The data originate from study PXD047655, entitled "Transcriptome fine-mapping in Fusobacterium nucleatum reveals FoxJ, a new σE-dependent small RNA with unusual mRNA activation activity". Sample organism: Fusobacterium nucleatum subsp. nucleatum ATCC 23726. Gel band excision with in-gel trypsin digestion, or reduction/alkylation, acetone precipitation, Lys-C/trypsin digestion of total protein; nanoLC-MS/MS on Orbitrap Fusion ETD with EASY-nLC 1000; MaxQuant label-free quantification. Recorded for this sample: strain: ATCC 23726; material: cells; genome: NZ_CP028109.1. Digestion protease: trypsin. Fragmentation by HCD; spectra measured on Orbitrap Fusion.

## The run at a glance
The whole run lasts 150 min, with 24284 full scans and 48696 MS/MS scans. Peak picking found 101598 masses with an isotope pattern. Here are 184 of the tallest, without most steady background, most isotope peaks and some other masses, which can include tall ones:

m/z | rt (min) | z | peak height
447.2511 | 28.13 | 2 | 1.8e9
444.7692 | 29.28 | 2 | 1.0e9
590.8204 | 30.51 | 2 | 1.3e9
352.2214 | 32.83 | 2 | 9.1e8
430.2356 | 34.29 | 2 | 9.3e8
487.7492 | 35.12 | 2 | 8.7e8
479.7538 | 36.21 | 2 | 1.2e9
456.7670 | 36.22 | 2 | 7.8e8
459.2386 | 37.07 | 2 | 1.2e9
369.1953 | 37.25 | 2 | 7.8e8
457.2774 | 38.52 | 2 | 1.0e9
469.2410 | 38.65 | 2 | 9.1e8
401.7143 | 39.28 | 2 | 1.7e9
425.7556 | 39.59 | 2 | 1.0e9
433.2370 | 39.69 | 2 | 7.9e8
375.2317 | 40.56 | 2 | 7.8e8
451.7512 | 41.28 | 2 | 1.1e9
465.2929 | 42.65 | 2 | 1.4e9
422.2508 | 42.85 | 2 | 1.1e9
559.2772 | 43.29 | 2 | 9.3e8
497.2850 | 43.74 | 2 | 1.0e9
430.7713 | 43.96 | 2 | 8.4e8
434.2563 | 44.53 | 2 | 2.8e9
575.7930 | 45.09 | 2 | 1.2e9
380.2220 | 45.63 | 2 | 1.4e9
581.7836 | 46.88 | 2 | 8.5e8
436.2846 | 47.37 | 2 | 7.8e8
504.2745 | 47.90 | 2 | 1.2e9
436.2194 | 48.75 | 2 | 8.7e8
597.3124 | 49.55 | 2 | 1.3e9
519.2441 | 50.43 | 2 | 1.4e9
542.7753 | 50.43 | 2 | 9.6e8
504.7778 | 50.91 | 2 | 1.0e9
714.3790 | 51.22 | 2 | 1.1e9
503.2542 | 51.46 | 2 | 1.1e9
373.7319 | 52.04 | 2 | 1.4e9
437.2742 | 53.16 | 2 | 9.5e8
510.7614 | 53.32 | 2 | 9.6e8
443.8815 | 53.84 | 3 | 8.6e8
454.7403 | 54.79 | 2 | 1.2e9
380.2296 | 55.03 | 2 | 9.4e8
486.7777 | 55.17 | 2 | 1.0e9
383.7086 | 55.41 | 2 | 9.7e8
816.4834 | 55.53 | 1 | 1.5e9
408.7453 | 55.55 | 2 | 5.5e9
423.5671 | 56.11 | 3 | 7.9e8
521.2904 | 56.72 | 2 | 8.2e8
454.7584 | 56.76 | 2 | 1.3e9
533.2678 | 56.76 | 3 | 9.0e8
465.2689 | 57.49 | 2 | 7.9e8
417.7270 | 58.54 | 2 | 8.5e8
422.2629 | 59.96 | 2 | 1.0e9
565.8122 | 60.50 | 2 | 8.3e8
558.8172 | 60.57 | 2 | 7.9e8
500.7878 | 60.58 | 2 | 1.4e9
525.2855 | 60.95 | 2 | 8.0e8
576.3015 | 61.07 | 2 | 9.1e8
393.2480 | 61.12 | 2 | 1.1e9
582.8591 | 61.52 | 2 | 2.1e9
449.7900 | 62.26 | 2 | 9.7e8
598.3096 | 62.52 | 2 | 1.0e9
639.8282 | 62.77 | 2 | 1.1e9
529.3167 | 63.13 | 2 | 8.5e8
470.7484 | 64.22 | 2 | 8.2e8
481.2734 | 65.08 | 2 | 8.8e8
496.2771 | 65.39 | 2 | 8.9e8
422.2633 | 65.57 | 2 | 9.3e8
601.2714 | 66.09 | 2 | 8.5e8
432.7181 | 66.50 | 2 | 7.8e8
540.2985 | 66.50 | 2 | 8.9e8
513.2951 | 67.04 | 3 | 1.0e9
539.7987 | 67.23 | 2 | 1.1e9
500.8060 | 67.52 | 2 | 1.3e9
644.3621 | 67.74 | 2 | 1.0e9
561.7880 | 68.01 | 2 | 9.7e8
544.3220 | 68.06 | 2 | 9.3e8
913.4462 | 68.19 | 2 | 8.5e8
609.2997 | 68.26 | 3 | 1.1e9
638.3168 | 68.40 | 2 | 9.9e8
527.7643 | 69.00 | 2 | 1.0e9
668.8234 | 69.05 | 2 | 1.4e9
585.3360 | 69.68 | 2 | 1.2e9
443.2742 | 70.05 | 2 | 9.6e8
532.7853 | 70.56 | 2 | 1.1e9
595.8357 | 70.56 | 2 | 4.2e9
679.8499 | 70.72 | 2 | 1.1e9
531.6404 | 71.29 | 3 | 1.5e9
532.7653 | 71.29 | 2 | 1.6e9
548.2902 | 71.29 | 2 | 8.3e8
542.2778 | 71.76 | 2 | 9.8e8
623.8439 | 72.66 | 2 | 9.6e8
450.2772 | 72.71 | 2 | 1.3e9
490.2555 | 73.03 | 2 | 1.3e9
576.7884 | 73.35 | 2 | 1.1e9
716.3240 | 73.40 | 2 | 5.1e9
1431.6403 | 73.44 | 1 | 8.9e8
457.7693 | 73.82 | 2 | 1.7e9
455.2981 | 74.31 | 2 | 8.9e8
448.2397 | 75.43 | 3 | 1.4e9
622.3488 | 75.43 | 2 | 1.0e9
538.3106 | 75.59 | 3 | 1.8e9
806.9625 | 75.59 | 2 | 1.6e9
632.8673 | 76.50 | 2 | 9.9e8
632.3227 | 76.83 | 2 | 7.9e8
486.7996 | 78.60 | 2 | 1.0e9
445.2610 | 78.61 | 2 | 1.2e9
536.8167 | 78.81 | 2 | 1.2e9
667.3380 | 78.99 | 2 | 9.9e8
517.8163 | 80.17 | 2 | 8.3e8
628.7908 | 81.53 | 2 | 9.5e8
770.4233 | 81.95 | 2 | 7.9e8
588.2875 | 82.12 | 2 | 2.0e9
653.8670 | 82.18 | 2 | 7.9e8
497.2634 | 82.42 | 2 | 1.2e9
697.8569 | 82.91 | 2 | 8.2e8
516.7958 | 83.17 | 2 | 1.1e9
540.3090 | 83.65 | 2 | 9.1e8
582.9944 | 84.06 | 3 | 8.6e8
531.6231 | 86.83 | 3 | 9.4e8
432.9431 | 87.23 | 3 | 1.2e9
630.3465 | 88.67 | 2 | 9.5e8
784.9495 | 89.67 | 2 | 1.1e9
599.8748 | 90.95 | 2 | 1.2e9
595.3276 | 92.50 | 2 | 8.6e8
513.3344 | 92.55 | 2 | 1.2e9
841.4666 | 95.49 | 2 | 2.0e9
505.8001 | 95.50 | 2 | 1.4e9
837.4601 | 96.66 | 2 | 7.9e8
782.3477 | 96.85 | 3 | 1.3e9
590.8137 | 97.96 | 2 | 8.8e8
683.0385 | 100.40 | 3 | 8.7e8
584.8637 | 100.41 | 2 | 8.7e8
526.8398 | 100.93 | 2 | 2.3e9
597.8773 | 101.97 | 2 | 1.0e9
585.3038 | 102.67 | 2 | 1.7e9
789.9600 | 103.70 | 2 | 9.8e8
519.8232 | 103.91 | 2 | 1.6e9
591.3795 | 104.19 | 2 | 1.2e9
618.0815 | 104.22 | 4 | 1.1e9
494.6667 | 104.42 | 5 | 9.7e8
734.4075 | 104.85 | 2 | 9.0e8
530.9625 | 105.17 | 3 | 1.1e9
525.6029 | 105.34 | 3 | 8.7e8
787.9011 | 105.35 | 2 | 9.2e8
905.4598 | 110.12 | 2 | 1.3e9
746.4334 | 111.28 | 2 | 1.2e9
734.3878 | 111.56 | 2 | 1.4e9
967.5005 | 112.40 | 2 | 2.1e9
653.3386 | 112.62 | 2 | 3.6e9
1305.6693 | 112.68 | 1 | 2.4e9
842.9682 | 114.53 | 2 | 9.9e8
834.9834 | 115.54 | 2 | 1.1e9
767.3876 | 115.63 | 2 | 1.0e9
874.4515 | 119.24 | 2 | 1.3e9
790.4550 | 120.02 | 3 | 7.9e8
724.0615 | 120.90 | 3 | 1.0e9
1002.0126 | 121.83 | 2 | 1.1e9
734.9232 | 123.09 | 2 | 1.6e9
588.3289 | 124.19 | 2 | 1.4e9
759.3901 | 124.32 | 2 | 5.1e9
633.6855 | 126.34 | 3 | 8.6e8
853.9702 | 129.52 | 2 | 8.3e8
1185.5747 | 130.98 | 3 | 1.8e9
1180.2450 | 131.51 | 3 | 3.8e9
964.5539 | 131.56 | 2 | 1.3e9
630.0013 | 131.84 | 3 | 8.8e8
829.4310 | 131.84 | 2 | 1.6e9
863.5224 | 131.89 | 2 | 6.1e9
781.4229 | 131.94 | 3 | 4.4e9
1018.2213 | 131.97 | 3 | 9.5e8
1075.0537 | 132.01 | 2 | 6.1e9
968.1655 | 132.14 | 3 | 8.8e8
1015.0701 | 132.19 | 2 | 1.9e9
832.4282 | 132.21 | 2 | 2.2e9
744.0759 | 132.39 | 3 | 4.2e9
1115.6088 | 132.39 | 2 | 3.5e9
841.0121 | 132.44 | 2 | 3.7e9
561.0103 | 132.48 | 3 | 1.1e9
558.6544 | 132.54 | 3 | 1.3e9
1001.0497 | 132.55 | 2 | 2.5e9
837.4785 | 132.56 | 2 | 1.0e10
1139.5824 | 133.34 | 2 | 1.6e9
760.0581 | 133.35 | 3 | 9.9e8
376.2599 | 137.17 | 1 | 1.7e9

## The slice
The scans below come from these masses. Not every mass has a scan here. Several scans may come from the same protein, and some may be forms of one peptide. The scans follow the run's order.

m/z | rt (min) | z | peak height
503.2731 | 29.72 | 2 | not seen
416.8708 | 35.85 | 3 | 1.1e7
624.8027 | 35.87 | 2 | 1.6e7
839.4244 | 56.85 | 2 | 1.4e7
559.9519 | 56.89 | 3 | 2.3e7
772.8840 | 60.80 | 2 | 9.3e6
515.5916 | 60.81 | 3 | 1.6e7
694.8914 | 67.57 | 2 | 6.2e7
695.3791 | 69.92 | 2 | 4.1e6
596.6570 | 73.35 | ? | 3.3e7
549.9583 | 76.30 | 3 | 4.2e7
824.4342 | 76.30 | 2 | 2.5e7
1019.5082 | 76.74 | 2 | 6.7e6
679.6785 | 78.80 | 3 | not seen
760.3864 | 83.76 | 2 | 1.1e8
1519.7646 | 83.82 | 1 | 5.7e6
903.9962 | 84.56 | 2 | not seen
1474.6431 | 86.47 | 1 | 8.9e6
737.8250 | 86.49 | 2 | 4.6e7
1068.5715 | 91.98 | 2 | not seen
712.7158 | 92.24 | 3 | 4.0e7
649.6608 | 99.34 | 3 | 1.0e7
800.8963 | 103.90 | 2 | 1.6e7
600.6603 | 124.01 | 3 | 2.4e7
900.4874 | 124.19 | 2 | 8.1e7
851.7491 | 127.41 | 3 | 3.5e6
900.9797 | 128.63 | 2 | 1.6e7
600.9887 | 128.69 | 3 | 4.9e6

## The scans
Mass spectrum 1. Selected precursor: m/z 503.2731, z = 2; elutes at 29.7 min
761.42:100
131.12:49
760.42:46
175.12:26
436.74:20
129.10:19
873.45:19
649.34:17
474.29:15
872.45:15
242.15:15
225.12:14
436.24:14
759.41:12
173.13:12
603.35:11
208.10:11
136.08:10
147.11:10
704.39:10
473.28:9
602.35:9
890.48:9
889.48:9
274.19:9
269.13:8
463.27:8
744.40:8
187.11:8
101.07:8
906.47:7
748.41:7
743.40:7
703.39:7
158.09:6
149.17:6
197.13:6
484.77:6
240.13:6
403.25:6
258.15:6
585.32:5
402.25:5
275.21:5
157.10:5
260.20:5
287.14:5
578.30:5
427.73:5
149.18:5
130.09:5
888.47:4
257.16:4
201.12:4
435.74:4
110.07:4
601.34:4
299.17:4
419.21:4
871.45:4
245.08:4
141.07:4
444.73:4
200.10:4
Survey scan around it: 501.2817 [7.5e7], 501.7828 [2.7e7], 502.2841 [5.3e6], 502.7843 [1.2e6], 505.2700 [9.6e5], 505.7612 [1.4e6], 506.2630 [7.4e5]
Best hit: VGTVADGMKK - 99%
Identified fragments: 147.11 -> y1 | 275.21 -> y2 | 463.27 -> y4 | 578.30 -> y5 | 649.34 -> y6 | 748.41 -> y7 | 906.47 -> y9 | 157.10 -> b2 | 258.15 -> b3 | 130.09 -> y1-NH3 | 888.47 -> y9-H2O | 444.73 -> y9-H2O++ | 240.13 -> b3-H2O | 129.10 -> a2

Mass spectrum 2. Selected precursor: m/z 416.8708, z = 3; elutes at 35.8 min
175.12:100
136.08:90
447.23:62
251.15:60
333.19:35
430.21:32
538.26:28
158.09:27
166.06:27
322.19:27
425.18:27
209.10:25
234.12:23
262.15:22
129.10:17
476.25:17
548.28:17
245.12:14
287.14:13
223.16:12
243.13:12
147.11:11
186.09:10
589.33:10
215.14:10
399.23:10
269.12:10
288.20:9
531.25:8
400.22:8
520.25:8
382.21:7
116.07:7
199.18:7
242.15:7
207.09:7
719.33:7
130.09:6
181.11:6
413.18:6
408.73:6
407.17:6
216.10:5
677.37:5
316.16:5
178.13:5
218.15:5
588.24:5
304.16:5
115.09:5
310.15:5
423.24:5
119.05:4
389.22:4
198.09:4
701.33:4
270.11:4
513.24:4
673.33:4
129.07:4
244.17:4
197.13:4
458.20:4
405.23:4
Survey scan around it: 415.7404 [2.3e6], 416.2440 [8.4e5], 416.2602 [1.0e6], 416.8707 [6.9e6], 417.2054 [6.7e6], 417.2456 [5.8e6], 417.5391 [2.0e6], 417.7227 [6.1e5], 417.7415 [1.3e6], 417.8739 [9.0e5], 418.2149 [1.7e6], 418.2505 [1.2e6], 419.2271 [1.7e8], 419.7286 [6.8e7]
Best hit: IHATDYTNASR - 99%
Identified fragments: 175.12 -> y1 | 262.15 -> y2 | 333.19 -> y3 | 447.23 -> y4 | 548.28 -> y5 | 251.15 -> b2 | 322.19 -> b3 | 423.24 -> b4 | 538.26 -> b5 | 701.33 -> b6 | 158.09 -> y1-NH3 | 245.12 -> y2-NH3 | 316.16 -> y3-NH3 | 430.21 -> y4-NH3 | 531.25 -> y5-NH3 | 405.23 -> b4-H2O | 520.25 -> b5-H2O | 223.16 -> a2 | 673.33 -> a6 | 181.11 -> internal HA-CO | 186.09 -> internal NA | 198.09 -> internal TN-H2O | 209.10 -> internal HA | 216.10 -> internal TN | 269.12 -> internal TNA-H2O | 287.14 -> internal TNA | 310.15 -> internal HAT | 425.18 -> internal HATD | 136.08 -> Imm-Y

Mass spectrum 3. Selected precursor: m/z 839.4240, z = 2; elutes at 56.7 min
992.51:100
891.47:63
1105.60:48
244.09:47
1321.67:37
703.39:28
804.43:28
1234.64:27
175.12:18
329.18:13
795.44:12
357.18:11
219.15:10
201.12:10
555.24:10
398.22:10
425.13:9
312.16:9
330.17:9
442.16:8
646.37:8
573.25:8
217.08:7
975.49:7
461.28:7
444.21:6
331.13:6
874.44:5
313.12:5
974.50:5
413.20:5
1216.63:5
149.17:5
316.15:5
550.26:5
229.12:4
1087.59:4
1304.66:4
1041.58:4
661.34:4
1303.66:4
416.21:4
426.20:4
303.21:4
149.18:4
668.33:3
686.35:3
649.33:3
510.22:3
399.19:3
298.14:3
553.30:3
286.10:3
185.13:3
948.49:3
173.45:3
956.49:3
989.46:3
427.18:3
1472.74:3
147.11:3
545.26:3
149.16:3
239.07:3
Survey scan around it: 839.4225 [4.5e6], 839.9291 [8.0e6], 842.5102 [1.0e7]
Best hit: GADLSELTSTGGQSAKR - 50%; or GADLSEITSTGGQSAKR - 50%
Identified fragments for the first candidate: 175.12 -> y1 | 303.21 -> y2 | 461.28 -> y4 | 646.37 -> y6 | 703.39 -> y7 | 804.43 -> y8 | 891.47 -> y9 | 992.51 -> y10 | 1105.60 -> y11 | 553.30 -> y11++ | 1234.64 -> y12 | 1321.67 -> y13 | 661.34 -> y13++ | 244.09 -> b3 | 357.18 -> b4 | 444.21 -> b5 | 573.25 -> b6 | 874.44 -> y9-NH3 | 974.50 -> y10-H2O | 975.49 -> y10-NH3 | 1087.59 -> y11-H2O | 1216.63 -> y12-H2O | 1303.66 -> y13-H2O | 1304.66 -> y13-NH3 | 426.20 -> b5-H2O | 555.24 -> b6-H2O | 668.33 -> b7-H2O | 329.18 -> a4 | 416.21 -> a5 | 545.26 -> a6 | 201.12 -> internal LS | 217.08 -> internal SE | 229.12 -> internal DL | 298.14 -> internal DLS-H2O | 312.16 -> internal LSE-H2O | 316.15 -> internal DLS | 330.17 -> internal LSE

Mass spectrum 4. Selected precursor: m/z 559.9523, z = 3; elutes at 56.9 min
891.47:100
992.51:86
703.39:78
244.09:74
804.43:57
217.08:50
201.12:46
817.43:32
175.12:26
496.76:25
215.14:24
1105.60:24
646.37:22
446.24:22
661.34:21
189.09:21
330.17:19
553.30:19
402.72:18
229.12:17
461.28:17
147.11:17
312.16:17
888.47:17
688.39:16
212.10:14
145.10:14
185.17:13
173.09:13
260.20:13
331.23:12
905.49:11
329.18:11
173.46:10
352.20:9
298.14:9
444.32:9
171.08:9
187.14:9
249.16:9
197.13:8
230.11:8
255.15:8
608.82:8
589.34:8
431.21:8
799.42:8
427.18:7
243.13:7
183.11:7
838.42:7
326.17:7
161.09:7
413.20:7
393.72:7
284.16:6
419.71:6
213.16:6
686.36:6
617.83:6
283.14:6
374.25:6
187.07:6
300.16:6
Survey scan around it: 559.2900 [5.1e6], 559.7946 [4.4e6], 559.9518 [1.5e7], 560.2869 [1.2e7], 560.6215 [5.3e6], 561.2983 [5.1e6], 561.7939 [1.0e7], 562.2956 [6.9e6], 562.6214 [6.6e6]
Best hit: GADLSELTSTGGQSAKR - 50%; or GADLSEITSTGGQSAKR - 50%
Identified fragments for the first candidate: 175.12 -> y1 | 374.25 -> y3 | 461.28 -> y4 | 589.34 -> y5 | 646.37 -> y6 | 703.39 -> y7 | 352.20 -> y7++ | 804.43 -> y8 | 402.72 -> y8++ | 891.47 -> y9 | 446.24 -> y9++ | 992.51 -> y10 | 496.76 -> y10++ | 1105.60 -> y11 | 553.30 -> y11++ | 617.83 -> y12++ | 661.34 -> y13++ | 244.09 -> b3 | 686.36 -> y7-NH3 | 393.72 -> y8-H2O++ | 608.82 -> y12-H2O++ | 161.09 -> internal TS-CO | 171.08 -> internal TS-H2O | 183.11 -> internal LS-H2O | 187.07 -> internal AD | 187.14 -> internal LT-CO | 189.09 -> internal TS | 197.13 -> internal LT-H2O | 201.12 -> internal LS | 215.14 -> internal LT | 217.08 -> internal SE | 229.12 -> internal DL | 243.13 -> internal EL | 300.16 -> internal ADL | 312.16 -> internal LSE-H2O | 330.17 -> internal LSE | 431.21 -> internal SELT
Probable second peptide in the scan: GATAEEDLALK, charge 2, m/z 559.29; its peaks: 147.11 -> y1 | 230.11 -> b3 | 260.20 -> y2 | 331.23 -> y3 | 444.32 -> y4 | 688.39 -> y6 | 817.43 -> y7 | 888.47 -> y8

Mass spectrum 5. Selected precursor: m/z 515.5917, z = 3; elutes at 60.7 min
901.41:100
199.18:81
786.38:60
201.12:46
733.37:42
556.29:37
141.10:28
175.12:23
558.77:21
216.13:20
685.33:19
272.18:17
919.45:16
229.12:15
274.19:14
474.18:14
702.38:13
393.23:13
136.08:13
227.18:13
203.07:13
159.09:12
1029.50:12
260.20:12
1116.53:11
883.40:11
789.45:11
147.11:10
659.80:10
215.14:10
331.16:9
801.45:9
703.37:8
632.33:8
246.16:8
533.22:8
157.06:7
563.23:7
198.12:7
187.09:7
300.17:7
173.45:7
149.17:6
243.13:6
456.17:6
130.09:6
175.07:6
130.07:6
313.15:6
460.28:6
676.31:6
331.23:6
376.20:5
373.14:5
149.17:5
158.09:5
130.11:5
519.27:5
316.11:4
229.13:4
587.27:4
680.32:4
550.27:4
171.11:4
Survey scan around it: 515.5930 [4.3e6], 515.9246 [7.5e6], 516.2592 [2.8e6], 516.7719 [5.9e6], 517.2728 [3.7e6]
Best hit: LISDSKDTEYFAR - 99%
Identified fragments: 175.12 -> y1 | 246.16 -> y2 | 393.23 -> y3 | 556.29 -> y4 | 685.33 -> y5 | 786.38 -> y6 | 901.41 -> y7 | 1029.50 -> y8 | 1116.53 -> y9 | 558.77 -> y9++ | 659.80 -> y11++ | 227.18 -> b2 | 158.09 -> y1-NH3 | 229.13 -> y2-NH3 | 376.20 -> y3-NH3 | 883.40 -> y7-H2O | 199.18 -> a2 | 175.07 -> internal SD-CO | 198.12 -> internal SK-H2O | 201.12 -> internal IS | 203.07 -> internal SD | 216.13 -> internal SK | 313.15 -> internal DSK-H2O | 331.16 -> internal DSK | 136.08 -> Imm-Y

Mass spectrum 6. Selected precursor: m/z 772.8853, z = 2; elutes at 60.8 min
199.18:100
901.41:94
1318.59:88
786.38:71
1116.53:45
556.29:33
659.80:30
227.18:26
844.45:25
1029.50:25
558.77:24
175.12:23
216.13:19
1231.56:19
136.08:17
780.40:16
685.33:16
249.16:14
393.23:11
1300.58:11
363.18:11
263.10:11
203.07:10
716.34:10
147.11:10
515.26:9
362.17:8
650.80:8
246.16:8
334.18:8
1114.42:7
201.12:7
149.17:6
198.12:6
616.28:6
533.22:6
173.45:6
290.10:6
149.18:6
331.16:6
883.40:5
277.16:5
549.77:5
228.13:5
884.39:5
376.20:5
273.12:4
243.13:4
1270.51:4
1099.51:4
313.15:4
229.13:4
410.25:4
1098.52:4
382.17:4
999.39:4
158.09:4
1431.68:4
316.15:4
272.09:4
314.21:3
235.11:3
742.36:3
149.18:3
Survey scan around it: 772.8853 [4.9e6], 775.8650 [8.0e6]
The same neutral mass as scan 5, at another charge and at about the same time. Recurring here: scan 5's y4, y5, y6, y7, y8, y9, y9++ and y11++.
Best hit: LISDSKDTEYFAR - 99%
Identified fragments: 175.12 -> y1 | 246.16 -> y2 | 393.23 -> y3 | 556.29 -> y4 | 685.33 -> y5 | 786.38 -> y6 | 901.41 -> y7 | 1029.50 -> y8 | 515.26 -> y8++ | 1116.53 -> y9 | 558.77 -> y9++ | 1231.56 -> y10 | 616.28 -> y10++ | 1318.59 -> y11 | 659.80 -> y11++ | 1431.68 -> y12 | 716.34 -> y12++ | 227.18 -> b2 | 314.21 -> b3 | 158.09 -> y1-NH3 | 229.13 -> y2-NH3 | 376.20 -> y3-NH3 | 883.40 -> y7-H2O | 884.39 -> y7-NH3 | 1098.52 -> y9-H2O | 1099.51 -> y9-NH3 | 549.77 -> y9-H2O++ | 1300.58 -> y11-H2O | 650.80 -> y11-H2O++ | 742.36 -> b7-NH3 | 199.18 -> a2 | 198.12 -> internal SK-H2O | 201.12 -> internal IS | 203.07 -> internal SD | 216.13 -> internal SK | 272.09 -> internal SDS-H2O | 290.10 -> internal SDS | 313.15 -> internal DSK-H2O | 316.15 -> internal ISD | 331.16 -> internal DSK | 382.17 -> internal YFA | 136.08 -> Imm-Y

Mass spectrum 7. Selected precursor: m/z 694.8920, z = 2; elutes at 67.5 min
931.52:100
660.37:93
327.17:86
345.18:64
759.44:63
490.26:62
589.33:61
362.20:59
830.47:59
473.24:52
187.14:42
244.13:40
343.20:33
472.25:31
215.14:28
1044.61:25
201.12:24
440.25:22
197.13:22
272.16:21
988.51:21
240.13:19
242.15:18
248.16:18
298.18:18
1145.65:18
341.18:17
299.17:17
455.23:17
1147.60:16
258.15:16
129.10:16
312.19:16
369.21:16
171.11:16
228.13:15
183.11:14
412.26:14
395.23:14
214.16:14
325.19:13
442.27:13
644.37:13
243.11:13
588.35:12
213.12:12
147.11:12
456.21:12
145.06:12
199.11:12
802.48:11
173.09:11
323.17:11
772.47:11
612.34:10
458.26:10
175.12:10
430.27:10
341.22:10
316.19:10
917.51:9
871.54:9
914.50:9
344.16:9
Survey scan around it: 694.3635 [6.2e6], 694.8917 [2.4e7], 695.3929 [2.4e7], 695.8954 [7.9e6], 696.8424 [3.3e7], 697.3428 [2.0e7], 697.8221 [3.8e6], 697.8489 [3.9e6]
Best hit: SGVTLTAVAVQNTK - 99%
Identified fragments: 147.11 -> y1 | 248.16 -> y2 | 362.20 -> y3 | 490.26 -> y4 | 589.33 -> y5 | 660.37 -> y6 | 759.44 -> y7 | 830.47 -> y8 | 931.52 -> y9 | 1044.61 -> y10 | 1145.65 -> y11 | 145.06 -> b2 | 244.13 -> b3 | 345.18 -> b4 | 458.26 -> b5 | 129.10 -> y1-H2O | 472.25 -> y4-H2O | 473.24 -> y4-NH3 | 914.50 -> y9-NH3 | 327.17 -> b4-H2O | 440.25 -> b5-H2O | 612.34 -> b7-H2O | 430.27 -> a5 | 171.11 -> internal AV | 173.09 -> internal TA | 183.11 -> internal VT-H2O | 187.14 -> internal TL-CO | 197.13 -> internal TL-H2O | 201.12 -> internal VT | 215.14 -> internal TL | 228.13 -> internal VQ | 240.13 -> internal GVT-H2O | 242.15 -> internal AVA | 243.11 -> internal QN | 258.15 -> internal GVT | 272.16 -> internal TAV | 298.18 -> internal TLT-H2O | 299.17 -> internal AVQ | 316.19 -> internal TLT | 341.22 -> internal AVAV | 343.20 -> internal TAVA | 344.16 -> internal QNT

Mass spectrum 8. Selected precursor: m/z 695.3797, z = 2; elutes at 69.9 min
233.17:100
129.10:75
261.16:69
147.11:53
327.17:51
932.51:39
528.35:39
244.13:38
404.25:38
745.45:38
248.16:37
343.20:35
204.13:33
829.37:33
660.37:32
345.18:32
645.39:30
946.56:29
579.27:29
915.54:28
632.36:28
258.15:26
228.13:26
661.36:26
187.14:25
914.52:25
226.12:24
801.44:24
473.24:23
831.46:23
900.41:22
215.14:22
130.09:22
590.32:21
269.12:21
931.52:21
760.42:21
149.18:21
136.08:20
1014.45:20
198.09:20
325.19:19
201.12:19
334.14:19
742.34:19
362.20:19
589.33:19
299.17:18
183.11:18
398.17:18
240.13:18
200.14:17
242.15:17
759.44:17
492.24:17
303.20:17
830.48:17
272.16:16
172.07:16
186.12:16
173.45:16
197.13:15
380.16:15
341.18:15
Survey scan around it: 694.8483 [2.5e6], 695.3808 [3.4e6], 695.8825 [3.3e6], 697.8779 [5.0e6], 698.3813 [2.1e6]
Best hit: SGVTLTAVAVQN[Deamidated]TK - 45%; or SGVTLTAVAVQ[Deamidated]NTK - 30%; or other - 25%
Identified fragments for the first candidate: 147.11 -> y1 | 248.16 -> y2 | 590.32 -> y5 | 661.36 -> y6 | 760.42 -> y7 | 831.46 -> y8 | 932.51 -> y9 | 244.13 -> b3 | 345.18 -> b4 | 129.10 -> y1-H2O | 130.09 -> y1-NH3 | 473.24 -> y4-H2O | 226.12 -> b3-H2O | 327.17 -> b4-H2O | 240.13 -> internal GVT-H2O | 242.15 -> internal AVA | 258.15 -> internal GVT | 272.16 -> internal TAV | 299.17 -> internal AVQ | 343.20 -> internal TAVA

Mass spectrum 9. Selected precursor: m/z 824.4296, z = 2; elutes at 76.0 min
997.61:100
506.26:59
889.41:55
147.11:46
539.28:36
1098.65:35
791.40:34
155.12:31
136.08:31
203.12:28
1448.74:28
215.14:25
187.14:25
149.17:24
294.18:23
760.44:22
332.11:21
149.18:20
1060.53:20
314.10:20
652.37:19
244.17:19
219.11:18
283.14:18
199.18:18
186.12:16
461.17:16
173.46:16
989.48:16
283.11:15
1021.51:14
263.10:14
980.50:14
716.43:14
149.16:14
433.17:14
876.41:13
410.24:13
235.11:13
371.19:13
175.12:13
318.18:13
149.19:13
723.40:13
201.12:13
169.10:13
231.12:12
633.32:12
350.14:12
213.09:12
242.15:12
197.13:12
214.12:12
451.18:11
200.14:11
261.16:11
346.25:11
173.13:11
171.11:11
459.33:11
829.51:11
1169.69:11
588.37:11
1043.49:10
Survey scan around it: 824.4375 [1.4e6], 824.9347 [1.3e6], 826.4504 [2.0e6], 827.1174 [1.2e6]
Best hit: ESDFATPAIQEIAKK - 90%
Identified fragments: 147.11 -> y1 | 346.25 -> y3 | 459.33 -> y4 | 588.37 -> y5 | 716.43 -> y6 | 829.51 -> y7 | 997.61 -> y9 | 1098.65 -> y10 | 1169.69 -> y11 | 332.11 -> b3 | 314.10 -> b3-H2O | 461.17 -> b4-H2O | 350.14 -> internal SDF | 371.19 -> internal IQE | 410.24 -> internal PAIQ | 539.28 -> internal PAIQE | 652.37 -> internal PAIQEI

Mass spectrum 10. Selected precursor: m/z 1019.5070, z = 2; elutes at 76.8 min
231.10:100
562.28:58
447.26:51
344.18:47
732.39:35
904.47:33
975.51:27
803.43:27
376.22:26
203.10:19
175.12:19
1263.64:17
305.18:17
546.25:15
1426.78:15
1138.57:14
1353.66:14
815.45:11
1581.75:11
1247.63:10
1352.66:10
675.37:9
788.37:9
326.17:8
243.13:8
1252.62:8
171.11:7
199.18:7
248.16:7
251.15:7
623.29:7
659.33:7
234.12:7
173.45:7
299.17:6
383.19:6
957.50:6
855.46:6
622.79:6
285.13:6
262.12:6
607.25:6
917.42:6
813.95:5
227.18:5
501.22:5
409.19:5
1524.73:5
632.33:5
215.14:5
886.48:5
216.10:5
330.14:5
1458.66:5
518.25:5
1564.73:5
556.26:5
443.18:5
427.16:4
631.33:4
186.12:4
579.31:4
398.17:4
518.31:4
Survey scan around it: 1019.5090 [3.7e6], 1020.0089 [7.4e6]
Best hit: TELLGGNTNYATAGLN[Deamidated]AAGTK - 99%
Identified fragments: 248.16 -> y2 | 305.18 -> y3 | 376.22 -> y4 | 447.26 -> y5 | 562.28 -> y6 | 675.37 -> y7 | 732.39 -> y8 | 803.43 -> y9 | 904.47 -> y10 | 975.51 -> y11 | 1138.57 -> y12 | 1252.62 -> y13 | 1353.66 -> y14 | 1524.73 -> y16 | 1581.75 -> y17 | 231.10 -> b2 | 344.18 -> b3 | 957.50 -> y11-H2O | 1564.73 -> y17-NH3 | 326.17 -> b3-H2O | 203.10 -> a2 | 171.11 -> internal LG | 199.18 -> internal LL-CO | 215.14 -> internal EL-CO | 216.10 -> internal NT | 227.18 -> internal LL | 243.13 -> internal EL | 330.14 -> internal NTN

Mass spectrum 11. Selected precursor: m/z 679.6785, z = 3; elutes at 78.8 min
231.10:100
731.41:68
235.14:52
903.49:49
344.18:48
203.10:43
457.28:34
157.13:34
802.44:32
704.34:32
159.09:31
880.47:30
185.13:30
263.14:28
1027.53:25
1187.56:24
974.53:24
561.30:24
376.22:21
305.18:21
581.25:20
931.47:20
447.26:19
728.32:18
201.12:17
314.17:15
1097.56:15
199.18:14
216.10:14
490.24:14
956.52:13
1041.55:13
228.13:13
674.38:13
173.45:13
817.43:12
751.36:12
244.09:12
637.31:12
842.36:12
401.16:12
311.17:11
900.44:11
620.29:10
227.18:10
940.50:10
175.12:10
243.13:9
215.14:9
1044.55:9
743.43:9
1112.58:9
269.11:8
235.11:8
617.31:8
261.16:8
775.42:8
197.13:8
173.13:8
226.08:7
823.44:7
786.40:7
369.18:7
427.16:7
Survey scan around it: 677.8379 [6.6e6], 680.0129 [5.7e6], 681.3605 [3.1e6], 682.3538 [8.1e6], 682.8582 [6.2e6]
Compared with scan 10, this peptide measures about 0.99 Da lighter. Shared peaks include scan 10's b2, b3, y3, y4 and y5. Shifted by that mass: that scan's y6 to 561.30, y7 to 674.38, y8 to 731.41, y9 to 802.44, y10 to 903.49.
Best hit: TELLGGNTNYATAGLNAAGTK - 99%
Identified fragments: 305.18 -> y3 | 376.22 -> y4 | 447.26 -> y5 | 561.30 -> y6 | 674.38 -> y7 | 731.41 -> y8 | 802.44 -> y9 | 903.49 -> y10 | 974.53 -> y11 | 231.10 -> b2 | 344.18 -> b3 | 786.40 -> b8 | 900.44 -> b9 | 956.52 -> y11-H2O | 617.31 -> y13-H2O++ | 203.10 -> a2 | 199.18 -> internal LL-CO | 215.14 -> internal EL-CO | 216.10 -> internal NT | 227.18 -> internal LL | 228.13 -> internal LN | 235.11 -> internal YA | 243.13 -> internal EL
Probable second peptide in the scan: ALELNISC[Carbamidomethyl]PNVK, charge 2, m/z 679.36; its peaks: 185.13 -> b2 | 314.17 -> b3 | 457.28 -> y4 | 704.34 -> y6 | 817.43 -> y7 | 931.47 -> y8 | 1044.55 -> y9

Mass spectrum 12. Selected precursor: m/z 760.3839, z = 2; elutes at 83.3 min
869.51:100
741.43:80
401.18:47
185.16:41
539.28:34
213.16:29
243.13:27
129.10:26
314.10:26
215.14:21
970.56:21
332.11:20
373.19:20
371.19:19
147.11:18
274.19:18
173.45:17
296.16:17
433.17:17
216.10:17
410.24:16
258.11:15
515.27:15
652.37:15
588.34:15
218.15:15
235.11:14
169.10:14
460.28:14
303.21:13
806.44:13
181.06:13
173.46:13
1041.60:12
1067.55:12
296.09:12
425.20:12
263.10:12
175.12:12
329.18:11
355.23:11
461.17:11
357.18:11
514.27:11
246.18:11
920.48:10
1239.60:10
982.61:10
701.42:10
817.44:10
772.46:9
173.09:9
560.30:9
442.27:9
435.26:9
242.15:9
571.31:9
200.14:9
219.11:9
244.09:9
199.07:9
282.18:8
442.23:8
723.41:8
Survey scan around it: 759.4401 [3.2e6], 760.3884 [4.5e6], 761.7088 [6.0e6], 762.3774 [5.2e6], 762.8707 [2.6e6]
Compared with scan 9, this peptide measures about 128.09 Da lighter. Recurring here: that scan's b3 and y1. Shifted by that mass: that scan's y3 to 218.15 (y2 here), y5 to 460.28 (y4 here), y6 to 588.34 (y5 here), y7 to 701.42 (y6 here), y9 to 869.51 (y8 here).
Best hit: ESDFATPAIQEIAK - 99%
Identified fragments: 147.11 -> y1 | 218.15 -> y2 | 460.28 -> y4 | 588.34 -> y5 | 701.42 -> y6 | 772.46 -> y7 | 869.51 -> y8 | 435.26 -> y8++ | 970.56 -> y9 | 1041.60 -> y10 | 332.11 -> b3 | 129.10 -> y1-H2O | 200.14 -> y2-H2O | 442.27 -> y4-H2O | 571.31 -> y5-NH3 | 199.07 -> b2-H2O | 314.10 -> b3-H2O | 461.17 -> b4-H2O | 282.18 -> internal PAI | 371.19 -> internal IQE | 410.24 -> internal PAIQ | 442.23 -> internal AIQE | 539.28 -> internal PAIQE | 652.37 -> internal PAIQEI
Probable second peptide in the scan: VLLSQIC[Carbamidomethyl]NDGDFNSSLTDRK, charge 3, m/z 761.38; its peaks: 213.16 -> b2 | 303.21 -> y2 | 806.44 -> y7 | 920.48 -> y8 | 1067.55 -> y9 | 1239.60 -> y11

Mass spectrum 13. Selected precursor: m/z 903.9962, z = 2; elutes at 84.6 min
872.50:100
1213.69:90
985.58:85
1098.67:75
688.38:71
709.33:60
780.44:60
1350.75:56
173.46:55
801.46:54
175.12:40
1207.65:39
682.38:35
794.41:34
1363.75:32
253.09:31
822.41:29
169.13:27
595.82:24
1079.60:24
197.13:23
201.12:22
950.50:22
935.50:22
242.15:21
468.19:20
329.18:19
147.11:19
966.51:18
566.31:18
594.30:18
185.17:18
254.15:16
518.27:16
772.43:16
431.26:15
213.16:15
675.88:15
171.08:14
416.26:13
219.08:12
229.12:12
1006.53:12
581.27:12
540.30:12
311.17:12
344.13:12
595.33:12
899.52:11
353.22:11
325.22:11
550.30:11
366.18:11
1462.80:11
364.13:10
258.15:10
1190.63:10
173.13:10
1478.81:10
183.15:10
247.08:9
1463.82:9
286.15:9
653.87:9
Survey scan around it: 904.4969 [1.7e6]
Best hit: AGISQHDIIALGITNQR - 99%
Identified fragments: 175.12 -> y1 | 518.27 -> y4 | 688.38 -> y6 | 801.46 -> y7 | 872.50 -> y8 | 985.58 -> y9 | 1098.67 -> y10 | 1213.69 -> y11 | 1350.75 -> y12 | 675.88 -> y12++ | 1478.81 -> y13 | 242.15 -> b3 | 329.18 -> b4 | 594.30 -> b6 | 709.33 -> b7 | 822.41 -> b8 | 935.50 -> b9 | 1006.53 -> b10 | 286.15 -> y2-NH3 | 311.17 -> b4-H2O | 566.31 -> a6 | 794.41 -> a8 | 173.13 -> internal IS-CO | 201.12 -> internal IS | 229.12 -> internal DI | 253.09 -> internal HD | 258.15 -> internal GIS | 366.18 -> internal HDI | 468.19 -> internal SQHD

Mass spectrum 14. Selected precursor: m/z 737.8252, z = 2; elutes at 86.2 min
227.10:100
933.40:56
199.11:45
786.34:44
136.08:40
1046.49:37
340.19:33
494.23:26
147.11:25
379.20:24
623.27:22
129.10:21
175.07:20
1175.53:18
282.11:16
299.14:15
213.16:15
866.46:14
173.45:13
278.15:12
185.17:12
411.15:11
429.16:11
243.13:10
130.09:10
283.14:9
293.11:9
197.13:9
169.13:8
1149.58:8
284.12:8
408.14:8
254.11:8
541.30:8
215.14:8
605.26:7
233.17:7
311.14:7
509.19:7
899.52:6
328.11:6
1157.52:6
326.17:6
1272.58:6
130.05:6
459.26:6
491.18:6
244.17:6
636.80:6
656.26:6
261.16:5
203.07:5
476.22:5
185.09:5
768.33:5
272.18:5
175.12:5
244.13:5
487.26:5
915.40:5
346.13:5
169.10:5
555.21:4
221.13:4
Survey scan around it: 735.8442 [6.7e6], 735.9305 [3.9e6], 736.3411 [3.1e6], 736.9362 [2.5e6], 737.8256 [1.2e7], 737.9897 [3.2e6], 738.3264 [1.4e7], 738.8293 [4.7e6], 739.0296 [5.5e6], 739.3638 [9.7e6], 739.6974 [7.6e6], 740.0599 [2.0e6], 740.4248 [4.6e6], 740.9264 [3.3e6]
Best hit: DSPELFYEDTMK - 99%
Identified fragments: 147.11 -> y1 | 278.15 -> y2 | 379.20 -> y3 | 494.23 -> y4 | 623.27 -> y5 | 786.34 -> y6 | 933.40 -> y7 | 1046.49 -> y8 | 1175.53 -> y9 | 1272.58 -> y10 | 636.80 -> y10++ | 203.07 -> b2 | 429.16 -> b4 | 129.10 -> y1-H2O | 130.09 -> y1-NH3 | 476.22 -> y4-H2O | 605.26 -> y5-H2O | 768.33 -> y6-H2O | 915.40 -> y7-H2O | 1157.52 -> y9-H2O | 282.11 -> b3-H2O | 411.15 -> b4-H2O | 175.07 -> a2 | 185.09 -> internal SP | 199.11 -> internal PE-CO | 215.14 -> internal EL-CO | 227.10 -> internal PE | 233.17 -> internal LF-CO | 243.13 -> internal EL | 261.16 -> internal LF | 283.14 -> internal FY-CO | 293.11 -> internal YE | 311.14 -> internal FY | 328.11 -> internal EDT-H2O | 340.19 -> internal PEL | 346.13 -> internal EDT | 408.14 -> internal YED | 487.26 -> internal PELF | 509.19 -> internal YEDT | 555.21 -> internal FYED | 136.08 -> Imm-Y

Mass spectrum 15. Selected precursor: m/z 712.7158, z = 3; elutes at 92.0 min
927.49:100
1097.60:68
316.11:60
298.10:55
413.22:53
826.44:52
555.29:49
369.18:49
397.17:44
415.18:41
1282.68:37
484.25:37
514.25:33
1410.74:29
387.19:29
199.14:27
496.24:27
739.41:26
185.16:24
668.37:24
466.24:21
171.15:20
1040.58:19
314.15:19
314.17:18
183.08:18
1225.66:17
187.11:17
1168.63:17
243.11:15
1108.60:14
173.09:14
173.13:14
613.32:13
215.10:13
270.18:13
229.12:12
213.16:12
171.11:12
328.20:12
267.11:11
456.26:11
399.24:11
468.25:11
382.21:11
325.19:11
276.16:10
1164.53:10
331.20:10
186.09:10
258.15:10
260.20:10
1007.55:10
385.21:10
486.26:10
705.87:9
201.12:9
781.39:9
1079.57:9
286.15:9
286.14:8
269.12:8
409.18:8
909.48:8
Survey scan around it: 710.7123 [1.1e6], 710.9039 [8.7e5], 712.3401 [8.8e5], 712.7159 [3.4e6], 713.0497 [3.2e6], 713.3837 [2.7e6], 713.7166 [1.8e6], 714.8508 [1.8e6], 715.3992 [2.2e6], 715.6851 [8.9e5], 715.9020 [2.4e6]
Best hit: EADVVVIGAGGAGLTSAIAAHEK - 99%
Identified fragments: 276.16 -> y2 | 413.22 -> y3 | 484.25 -> y4 | 555.29 -> y5 | 668.37 -> y6 | 739.41 -> y7 | 826.44 -> y8 | 927.49 -> y9 | 1040.58 -> y10 | 1097.60 -> y11 | 1168.63 -> y12 | 1225.66 -> y13 | 1282.68 -> y14 | 1410.74 -> y16 | 705.87 -> y16++ | 316.11 -> b3 | 415.18 -> b4 | 514.25 -> b5 | 613.32 -> b6 | 258.15 -> y2-H2O | 466.24 -> y4-H2O | 909.48 -> y9-H2O | 183.08 -> b2-H2O | 298.10 -> b3-H2O | 397.17 -> b4-H2O | 496.24 -> b5-H2O | 173.09 -> a2 | 387.19 -> a4 | 486.26 -> a5 | 171.11 -> internal IG | 171.15 -> internal VV-CO | 185.16 -> internal VI-CO | 186.09 -> internal GAG | 187.11 -> internal DV-CO | 199.14 -> internal VV | 213.16 -> internal VI | 215.10 -> internal DV | 243.11 -> internal GAGG | 267.11 -> internal HE | 270.18 -> internal VIG | 286.14 -> internal ADV | 314.17 -> internal DVV | 385.21 -> internal ADVV | 409.18 -> internal AAHE

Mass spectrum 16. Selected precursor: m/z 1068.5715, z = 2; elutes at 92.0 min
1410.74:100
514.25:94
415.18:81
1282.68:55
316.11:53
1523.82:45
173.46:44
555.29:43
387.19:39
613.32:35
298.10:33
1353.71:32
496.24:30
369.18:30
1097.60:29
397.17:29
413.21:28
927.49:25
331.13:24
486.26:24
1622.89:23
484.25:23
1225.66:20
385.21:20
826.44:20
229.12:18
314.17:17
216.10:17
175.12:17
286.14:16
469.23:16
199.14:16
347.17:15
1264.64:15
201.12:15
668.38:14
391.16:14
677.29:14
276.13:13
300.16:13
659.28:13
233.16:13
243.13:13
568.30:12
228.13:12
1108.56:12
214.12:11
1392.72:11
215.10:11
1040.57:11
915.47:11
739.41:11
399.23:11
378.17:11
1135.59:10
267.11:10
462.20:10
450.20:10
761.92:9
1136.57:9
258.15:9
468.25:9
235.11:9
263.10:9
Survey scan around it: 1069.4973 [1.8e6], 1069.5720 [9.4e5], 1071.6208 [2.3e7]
The same neutral mass as scan 15, in a different charge state and at about the same time. Shared peaks include scan 15's y7, y8, y9, y10, y11, y13, y14 and y16.
Best hit: EADVVVIGAGGAGLTSAIAAHEK - 99%
Identified fragments: 413.21 -> y3 | 484.25 -> y4 | 555.29 -> y5 | 668.38 -> y6 | 739.41 -> y7 | 826.44 -> y8 | 927.49 -> y9 | 1040.57 -> y10 | 1097.60 -> y11 | 1225.66 -> y13 | 1282.68 -> y14 | 1353.71 -> y15 | 1410.74 -> y16 | 1523.82 -> y17 | 1622.89 -> y18 | 316.11 -> b3 | 415.18 -> b4 | 514.25 -> b5 | 613.32 -> b6 | 258.15 -> y2-H2O | 1392.72 -> y16-H2O | 298.10 -> b3-H2O | 397.17 -> b4-H2O | 496.24 -> b5-H2O | 387.19 -> a4 | 486.26 -> a5 | 199.14 -> internal VV | 215.10 -> internal DV | 267.11 -> internal HE | 286.14 -> internal ADV | 314.17 -> internal DVV | 385.21 -> internal ADVV

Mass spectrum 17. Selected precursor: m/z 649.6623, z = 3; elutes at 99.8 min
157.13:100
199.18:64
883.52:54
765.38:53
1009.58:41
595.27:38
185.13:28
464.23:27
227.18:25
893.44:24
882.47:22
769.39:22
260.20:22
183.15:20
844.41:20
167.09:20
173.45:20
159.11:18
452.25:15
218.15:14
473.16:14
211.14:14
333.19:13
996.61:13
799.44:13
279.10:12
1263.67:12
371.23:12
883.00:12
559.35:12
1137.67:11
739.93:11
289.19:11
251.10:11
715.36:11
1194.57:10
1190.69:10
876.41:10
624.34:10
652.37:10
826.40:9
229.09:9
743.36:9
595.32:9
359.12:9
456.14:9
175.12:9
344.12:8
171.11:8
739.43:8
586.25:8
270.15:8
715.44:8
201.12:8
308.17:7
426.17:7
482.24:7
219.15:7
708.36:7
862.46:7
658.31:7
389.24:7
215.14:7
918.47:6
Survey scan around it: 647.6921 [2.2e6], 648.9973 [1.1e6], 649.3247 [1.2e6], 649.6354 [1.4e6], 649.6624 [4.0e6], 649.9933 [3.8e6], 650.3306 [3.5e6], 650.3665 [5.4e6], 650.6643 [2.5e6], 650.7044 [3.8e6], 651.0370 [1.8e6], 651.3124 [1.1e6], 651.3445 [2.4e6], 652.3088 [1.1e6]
Best hit: no reliable match
Part of the spectrum fits: ILNNDEIKPIFSIYAAK, charge 3, m/z 650.37; its peaks: 218.15 -> y2 | 227.18 -> b2 | 289.19 -> y3 | 452.25 -> y4 | 652.37 -> y6 | 799.44 -> y7 | 1009.58 -> y9 | 1137.67 -> y10

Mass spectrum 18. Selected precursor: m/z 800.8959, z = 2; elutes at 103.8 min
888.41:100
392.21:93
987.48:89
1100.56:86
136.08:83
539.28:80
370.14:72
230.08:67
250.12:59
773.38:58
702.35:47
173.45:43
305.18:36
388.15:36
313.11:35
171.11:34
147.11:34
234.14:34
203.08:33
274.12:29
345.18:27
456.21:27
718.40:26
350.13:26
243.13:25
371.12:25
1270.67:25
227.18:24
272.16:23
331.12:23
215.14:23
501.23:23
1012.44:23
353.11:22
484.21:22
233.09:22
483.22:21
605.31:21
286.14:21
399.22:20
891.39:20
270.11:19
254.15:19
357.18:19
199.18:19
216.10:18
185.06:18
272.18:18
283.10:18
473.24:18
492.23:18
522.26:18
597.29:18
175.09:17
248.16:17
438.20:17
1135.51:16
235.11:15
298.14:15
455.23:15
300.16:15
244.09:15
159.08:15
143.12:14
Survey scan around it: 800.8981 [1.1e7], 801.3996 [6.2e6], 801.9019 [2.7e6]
Best hit: DNTGLLVDAYFSGTK - 99%
Identified fragments: 147.11 -> y1 | 248.16 -> y2 | 305.18 -> y3 | 392.21 -> y4 | 539.28 -> y5 | 702.35 -> y6 | 773.38 -> y7 | 888.41 -> y8 | 987.48 -> y9 | 1100.56 -> y10 | 1270.67 -> y12 | 230.08 -> b2 | 331.12 -> b3 | 388.15 -> b4 | 501.23 -> b5 | 522.26 -> y5-NH3 | 313.11 -> b3-H2O | 370.14 -> b4-H2O | 371.12 -> b4-NH3 | 483.22 -> b5-H2O | 484.21 -> b5-NH3 | 597.29 -> b6-NH3 | 473.24 -> a5 | 159.08 -> internal TG | 199.18 -> internal LL-CO | 216.10 -> internal NT | 227.18 -> internal LL | 235.11 -> internal AY | 254.15 -> internal TGL-H2O | 272.16 -> internal TGL | 286.14 -> internal VDA | 350.13 -> internal DAY | 399.22 -> internal LVDA | 136.08 -> Imm-Y
Probable second peptide in the scan: LGETFPERDTYEMILLEESK, charge 3, m/z 800.73; its peaks: 171.11 -> b2 | 234.14 -> y2 | 300.16 -> b3 | 492.23 -> y4 | 605.31 -> y5 | 718.40 -> y6

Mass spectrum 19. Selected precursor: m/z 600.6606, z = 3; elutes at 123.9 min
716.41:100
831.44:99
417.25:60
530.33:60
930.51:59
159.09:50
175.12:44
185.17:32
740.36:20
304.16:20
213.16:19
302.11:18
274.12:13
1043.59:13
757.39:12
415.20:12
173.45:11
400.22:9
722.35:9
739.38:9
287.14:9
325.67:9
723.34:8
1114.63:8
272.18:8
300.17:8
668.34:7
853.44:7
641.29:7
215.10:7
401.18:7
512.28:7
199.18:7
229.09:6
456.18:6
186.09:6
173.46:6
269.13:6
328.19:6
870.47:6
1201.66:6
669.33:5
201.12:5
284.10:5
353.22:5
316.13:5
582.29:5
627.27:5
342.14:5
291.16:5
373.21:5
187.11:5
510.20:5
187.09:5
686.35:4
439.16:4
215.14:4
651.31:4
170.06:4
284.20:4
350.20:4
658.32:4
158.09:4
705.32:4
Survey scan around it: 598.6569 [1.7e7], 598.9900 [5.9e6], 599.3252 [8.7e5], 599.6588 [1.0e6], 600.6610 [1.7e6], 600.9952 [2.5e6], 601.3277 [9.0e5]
Best hit: VLANNSSAIVDWLIER - 99%
Identified fragments: 175.12 -> y1 | 304.16 -> y2 | 417.25 -> y3 | 530.33 -> y4 | 716.41 -> y5 | 831.44 -> y6 | 930.51 -> y7 | 1043.59 -> y8 | 1114.63 -> y9 | 1201.66 -> y10 | 213.16 -> b2 | 284.20 -> b3 | 512.28 -> b5 | 686.35 -> b7 | 757.39 -> b8 | 870.47 -> b9 | 158.09 -> y1-NH3 | 287.14 -> y2-NH3 | 400.22 -> y3-NH3 | 350.20 -> y5-NH3++ | 582.29 -> b6-NH3 | 668.34 -> b7-H2O | 669.33 -> b7-NH3 | 739.38 -> b8-H2O | 740.36 -> b8-NH3 | 853.44 -> b9-NH3 | 185.17 -> a2 | 186.09 -> internal AN | 187.11 -> internal VD-CO | 215.10 -> internal VD | 229.09 -> internal NN | 272.18 -> internal WL-CO | 274.12 -> internal DW-CO | 300.17 -> internal WL | 302.11 -> internal DW | 316.13 -> internal NNS | 328.19 -> internal IVD | 401.18 -> internal VDW | 415.20 -> internal DWL | 159.09 -> Imm-W

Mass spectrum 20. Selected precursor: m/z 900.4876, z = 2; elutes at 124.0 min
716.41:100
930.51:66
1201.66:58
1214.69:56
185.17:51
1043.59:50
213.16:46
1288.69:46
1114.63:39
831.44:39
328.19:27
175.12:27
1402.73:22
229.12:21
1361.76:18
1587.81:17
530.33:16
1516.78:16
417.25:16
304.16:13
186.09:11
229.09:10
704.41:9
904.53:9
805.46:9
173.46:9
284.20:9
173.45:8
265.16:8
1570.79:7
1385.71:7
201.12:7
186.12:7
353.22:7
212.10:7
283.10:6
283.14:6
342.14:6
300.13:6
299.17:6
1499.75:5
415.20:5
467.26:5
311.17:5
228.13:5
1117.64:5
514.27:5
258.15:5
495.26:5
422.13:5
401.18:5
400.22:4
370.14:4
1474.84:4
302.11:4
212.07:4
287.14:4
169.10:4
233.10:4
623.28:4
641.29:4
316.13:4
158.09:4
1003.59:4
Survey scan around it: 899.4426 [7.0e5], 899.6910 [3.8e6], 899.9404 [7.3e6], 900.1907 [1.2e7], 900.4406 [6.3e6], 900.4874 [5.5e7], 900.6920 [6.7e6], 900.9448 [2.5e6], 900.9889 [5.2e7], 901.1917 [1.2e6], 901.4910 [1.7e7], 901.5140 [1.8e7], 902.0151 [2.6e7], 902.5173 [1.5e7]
Same neutral mass as scan 19, at another charge and at about the same time. Recurring here: scan 19's y3, y4, y5, y6, y7, y8, y9 and y10.
Best hit: VLANNSSAIVDWLIER - 99%
Identified fragments: 175.12 -> y1 | 304.16 -> y2 | 417.25 -> y3 | 530.33 -> y4 | 716.41 -> y5 | 831.44 -> y6 | 930.51 -> y7 | 1043.59 -> y8 | 1114.63 -> y9 | 1201.66 -> y10 | 1288.69 -> y11 | 1402.73 -> y12 | 1516.78 -> y13 | 1587.81 -> y14 | 213.16 -> b2 | 284.20 -> b3 | 158.09 -> y1-NH3 | 287.14 -> y2-NH3 | 400.22 -> y3-NH3 | 1385.71 -> y12-NH3 | 1499.75 -> y13-NH3 | 1570.79 -> y14-NH3 | 495.26 -> b5-NH3 | 185.17 -> a2 | 186.09 -> internal AN | 229.09 -> internal NN | 299.17 -> internal LAN | 300.13 -> internal ANN | 302.11 -> internal DW | 316.13 -> internal NNS | 328.19 -> internal IVD | 401.18 -> internal VDW | 415.20 -> internal DWL | 514.27 -> internal IVDW

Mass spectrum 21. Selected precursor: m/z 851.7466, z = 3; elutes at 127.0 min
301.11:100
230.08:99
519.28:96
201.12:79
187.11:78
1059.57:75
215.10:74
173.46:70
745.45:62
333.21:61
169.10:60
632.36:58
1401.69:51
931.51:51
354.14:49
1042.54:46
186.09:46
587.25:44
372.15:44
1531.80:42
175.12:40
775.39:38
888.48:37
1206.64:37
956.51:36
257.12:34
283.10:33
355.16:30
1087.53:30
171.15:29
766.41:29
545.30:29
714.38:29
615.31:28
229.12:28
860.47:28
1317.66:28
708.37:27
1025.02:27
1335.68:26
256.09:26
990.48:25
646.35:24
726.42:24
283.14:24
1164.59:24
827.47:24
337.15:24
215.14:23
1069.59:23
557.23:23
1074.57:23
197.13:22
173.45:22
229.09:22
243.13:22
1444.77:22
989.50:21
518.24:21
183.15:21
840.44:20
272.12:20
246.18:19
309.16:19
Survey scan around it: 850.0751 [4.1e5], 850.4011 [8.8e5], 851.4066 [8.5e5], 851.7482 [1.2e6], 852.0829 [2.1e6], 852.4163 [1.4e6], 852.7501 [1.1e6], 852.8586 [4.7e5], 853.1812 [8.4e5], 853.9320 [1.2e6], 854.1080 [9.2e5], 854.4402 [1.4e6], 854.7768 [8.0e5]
Best hit: no confident match

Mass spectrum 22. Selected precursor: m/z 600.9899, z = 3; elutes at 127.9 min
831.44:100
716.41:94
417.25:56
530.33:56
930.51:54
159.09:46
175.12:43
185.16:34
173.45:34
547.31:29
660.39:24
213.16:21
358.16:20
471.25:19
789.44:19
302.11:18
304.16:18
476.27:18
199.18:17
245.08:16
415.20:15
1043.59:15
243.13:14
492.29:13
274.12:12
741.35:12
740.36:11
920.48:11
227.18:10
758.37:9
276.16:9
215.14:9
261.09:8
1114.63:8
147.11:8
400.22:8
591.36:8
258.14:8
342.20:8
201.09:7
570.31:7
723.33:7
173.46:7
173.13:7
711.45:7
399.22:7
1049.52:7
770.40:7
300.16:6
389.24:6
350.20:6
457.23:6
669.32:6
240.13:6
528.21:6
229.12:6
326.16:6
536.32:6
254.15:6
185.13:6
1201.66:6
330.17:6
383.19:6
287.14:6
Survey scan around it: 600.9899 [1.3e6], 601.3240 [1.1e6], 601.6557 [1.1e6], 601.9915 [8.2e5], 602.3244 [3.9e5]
Compared with scan 20, the neutral mass is about 0.99 Da heavier. Shared peaks include scan 20's y3, y4, y5, y6, y7, y8, y9 and y10.
Best hit: VLAN[Deamidated]NSSAIVDWLIER - 85%; or VLANN[Deamidated]SSAIVDWLIER - 10%
Identified fragments for the first candidate: 175.12 -> y1 | 304.16 -> y2 | 417.25 -> y3 | 530.33 -> y4 | 716.41 -> y5 | 831.44 -> y6 | 930.51 -> y7 | 1043.59 -> y8 | 1114.63 -> y9 | 1201.66 -> y10 | 213.16 -> b2 | 399.22 -> b4 | 758.37 -> b8 | 287.14 -> y2-NH3 | 400.22 -> y3-NH3 | 350.20 -> y5-NH3++ | 669.32 -> b7-H2O | 740.36 -> b8-H2O | 741.35 -> b8-NH3 | 185.16 -> a2 | 185.13 -> internal LA | 199.18 -> internal LI-CO | 215.14 -> internal IE-CO | 227.18 -> internal LI | 243.13 -> internal IE | 274.12 -> internal DW-CO | 300.16 -> internal LAN[Deamidated] | 302.11 -> internal DW | 415.20 -> internal DWL | 159.09 -> Imm-W

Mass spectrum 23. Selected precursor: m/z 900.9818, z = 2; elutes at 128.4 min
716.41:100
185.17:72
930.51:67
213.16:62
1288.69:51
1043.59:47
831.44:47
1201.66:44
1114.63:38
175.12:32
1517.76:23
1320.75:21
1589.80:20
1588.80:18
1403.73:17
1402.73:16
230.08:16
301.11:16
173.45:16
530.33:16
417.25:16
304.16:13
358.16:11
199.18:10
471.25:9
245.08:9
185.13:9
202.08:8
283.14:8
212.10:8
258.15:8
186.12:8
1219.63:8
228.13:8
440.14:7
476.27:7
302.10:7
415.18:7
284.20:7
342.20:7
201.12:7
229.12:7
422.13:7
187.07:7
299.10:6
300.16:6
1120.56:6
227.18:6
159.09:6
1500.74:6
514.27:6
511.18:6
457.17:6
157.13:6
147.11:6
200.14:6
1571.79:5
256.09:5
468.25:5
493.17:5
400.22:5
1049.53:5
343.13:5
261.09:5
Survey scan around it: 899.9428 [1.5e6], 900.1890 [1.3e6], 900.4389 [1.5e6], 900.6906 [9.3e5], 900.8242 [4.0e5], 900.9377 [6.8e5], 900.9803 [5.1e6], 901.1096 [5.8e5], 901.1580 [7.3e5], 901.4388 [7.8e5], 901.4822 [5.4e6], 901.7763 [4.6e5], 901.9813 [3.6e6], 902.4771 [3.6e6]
Same neutral mass as scan 22, at another charge and at about the same time. The peaks in common include scan 22's y3, y4, y5, y6, y7, y8, y9 and y10.
Best hit: VLAN[Deamidated]NSSAIVDWLIER - 60%; or VLANN[Deamidated]SSAIVDWLIER - 40%
Identified fragments for the first candidate: 175.12 -> y1 | 304.16 -> y2 | 417.25 -> y3 | 530.33 -> y4 | 716.41 -> y5 | 831.44 -> y6 | 930.51 -> y7 | 1043.59 -> y8 | 1114.63 -> y9 | 1201.66 -> y10 | 1288.69 -> y11 | 1402.73 -> y12 | 1517.76 -> y13 | 1588.80 -> y14 | 213.16 -> b2 | 284.20 -> b3 | 400.22 -> y3-NH3 | 1500.74 -> y13-NH3 | 1571.79 -> y14-NH3 | 185.17 -> a2 | 157.13 -> internal LA-CO | 185.13 -> internal LA | 187.07 -> internal AN[Deamidated] | 199.18 -> internal LI-CO | 202.08 -> internal NS | 227.18 -> internal LI | 230.08 -> internal N[Deamidated]N | 300.16 -> internal LAN[Deamidated] | 301.11 -> internal AN[Deamidated]N | 514.27 -> internal IVDW | 159.09 -> Imm-W | 1403.73 -> y12 13C | 1589.80 -> y14 13C

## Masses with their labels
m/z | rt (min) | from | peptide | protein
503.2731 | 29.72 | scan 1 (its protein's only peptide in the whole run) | VGTVADGMKK | Enoyl-CoA hydratase/isomerase family protein (D5RDY8) (rests on one peptide)
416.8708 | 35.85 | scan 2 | IHATDYTNASR | glpK
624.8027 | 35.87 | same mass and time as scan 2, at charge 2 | IHATDYTNASR | glpK
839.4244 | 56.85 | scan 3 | GADLSELTSTGGQSAKR (I or L uncertain) | Urocanate reductase (D5RE27)
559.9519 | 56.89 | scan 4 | GADLSELTSTGGQSAKR (I or L uncertain) | Urocanate reductase (D5RE27)
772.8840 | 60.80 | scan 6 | LISDSKDTEYFAR | glpK
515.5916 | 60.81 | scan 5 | LISDSKDTEYFAR | glpK
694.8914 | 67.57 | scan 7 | SGVTLTAVAVQNTK | Urocanate reductase (D5RE27)
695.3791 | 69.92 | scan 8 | SGVTLTAVAVQN[Deamidated]TK (only a guess) | Urocanate reductase (D5RE27), if the peptide is right
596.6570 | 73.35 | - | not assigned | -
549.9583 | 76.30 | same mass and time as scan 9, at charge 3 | ESDFATPAIQEIAKK | Urocanate reductase (D5RE27)
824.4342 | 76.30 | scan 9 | ESDFATPAIQEIAKK | Urocanate reductase (D5RE27)
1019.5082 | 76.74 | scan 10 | TELLGGNTNYATAGLN[Deamidated]AAGTK | Urocanate reductase (D5RE27)
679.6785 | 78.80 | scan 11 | TELLGGNTNYATAGLNAAGTK | Urocanate reductase (D5RE27)
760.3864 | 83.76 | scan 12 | ESDFATPAIQEIAK | Urocanate reductase (D5RE27)
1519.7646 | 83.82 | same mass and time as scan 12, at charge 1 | ESDFATPAIQEIAK | Urocanate reductase (D5RE27)
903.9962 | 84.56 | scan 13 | AGISQHDIIALGITNQR | glpK
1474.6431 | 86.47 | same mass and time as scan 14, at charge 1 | DSPELFYEDTMK | Urocanate reductase (D5RE27)
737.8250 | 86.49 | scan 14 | DSPELFYEDTMK | Urocanate reductase (D5RE27)
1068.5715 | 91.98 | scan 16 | EADVVVIGAGGAGLTSAIAAHEK | Urocanate reductase (D5RE27)
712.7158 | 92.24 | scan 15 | EADVVVIGAGGAGLTSAIAAHEK | Urocanate reductase (D5RE27)
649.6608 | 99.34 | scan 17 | not assigned | -
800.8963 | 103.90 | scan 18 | DNTGLLVDAYFSGTK | glpK
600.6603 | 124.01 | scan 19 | VLANNSSAIVDWLIER | Urocanate reductase (D5RE27)
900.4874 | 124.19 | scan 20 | VLANNSSAIVDWLIER | Urocanate reductase (D5RE27)
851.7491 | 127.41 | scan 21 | not assigned | -
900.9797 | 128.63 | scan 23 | VLAN[Deamidated]NSSAIVDWLIER (site uncertain) | Urocanate reductase (D5RE27)
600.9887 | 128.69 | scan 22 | VLAN[Deamidated]NSSAIVDWLIER (site uncertain) | Urocanate reductase (D5RE27)

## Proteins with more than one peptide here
- Scans 2, 5, 6, 13 and 18: 4 peptides of Glycerol kinase (glpK, Q8RHZ9). These scans cover residues 65-81, 125-139, 177-187 and 321-333 of its 497 residues.
- Scans 3, 4, 7, 9, 10, 11, 12, 14, 15, 16, 19, 20, 22 and 23: 8 peptides of Urocanate reductase (HMPREF0397_1462, D5RE27). These scans cover residues 66-80, 113-126, 133-155, 165-185, 194-205 and 218-250 of its 577 residues. Scan 8 may belong here too.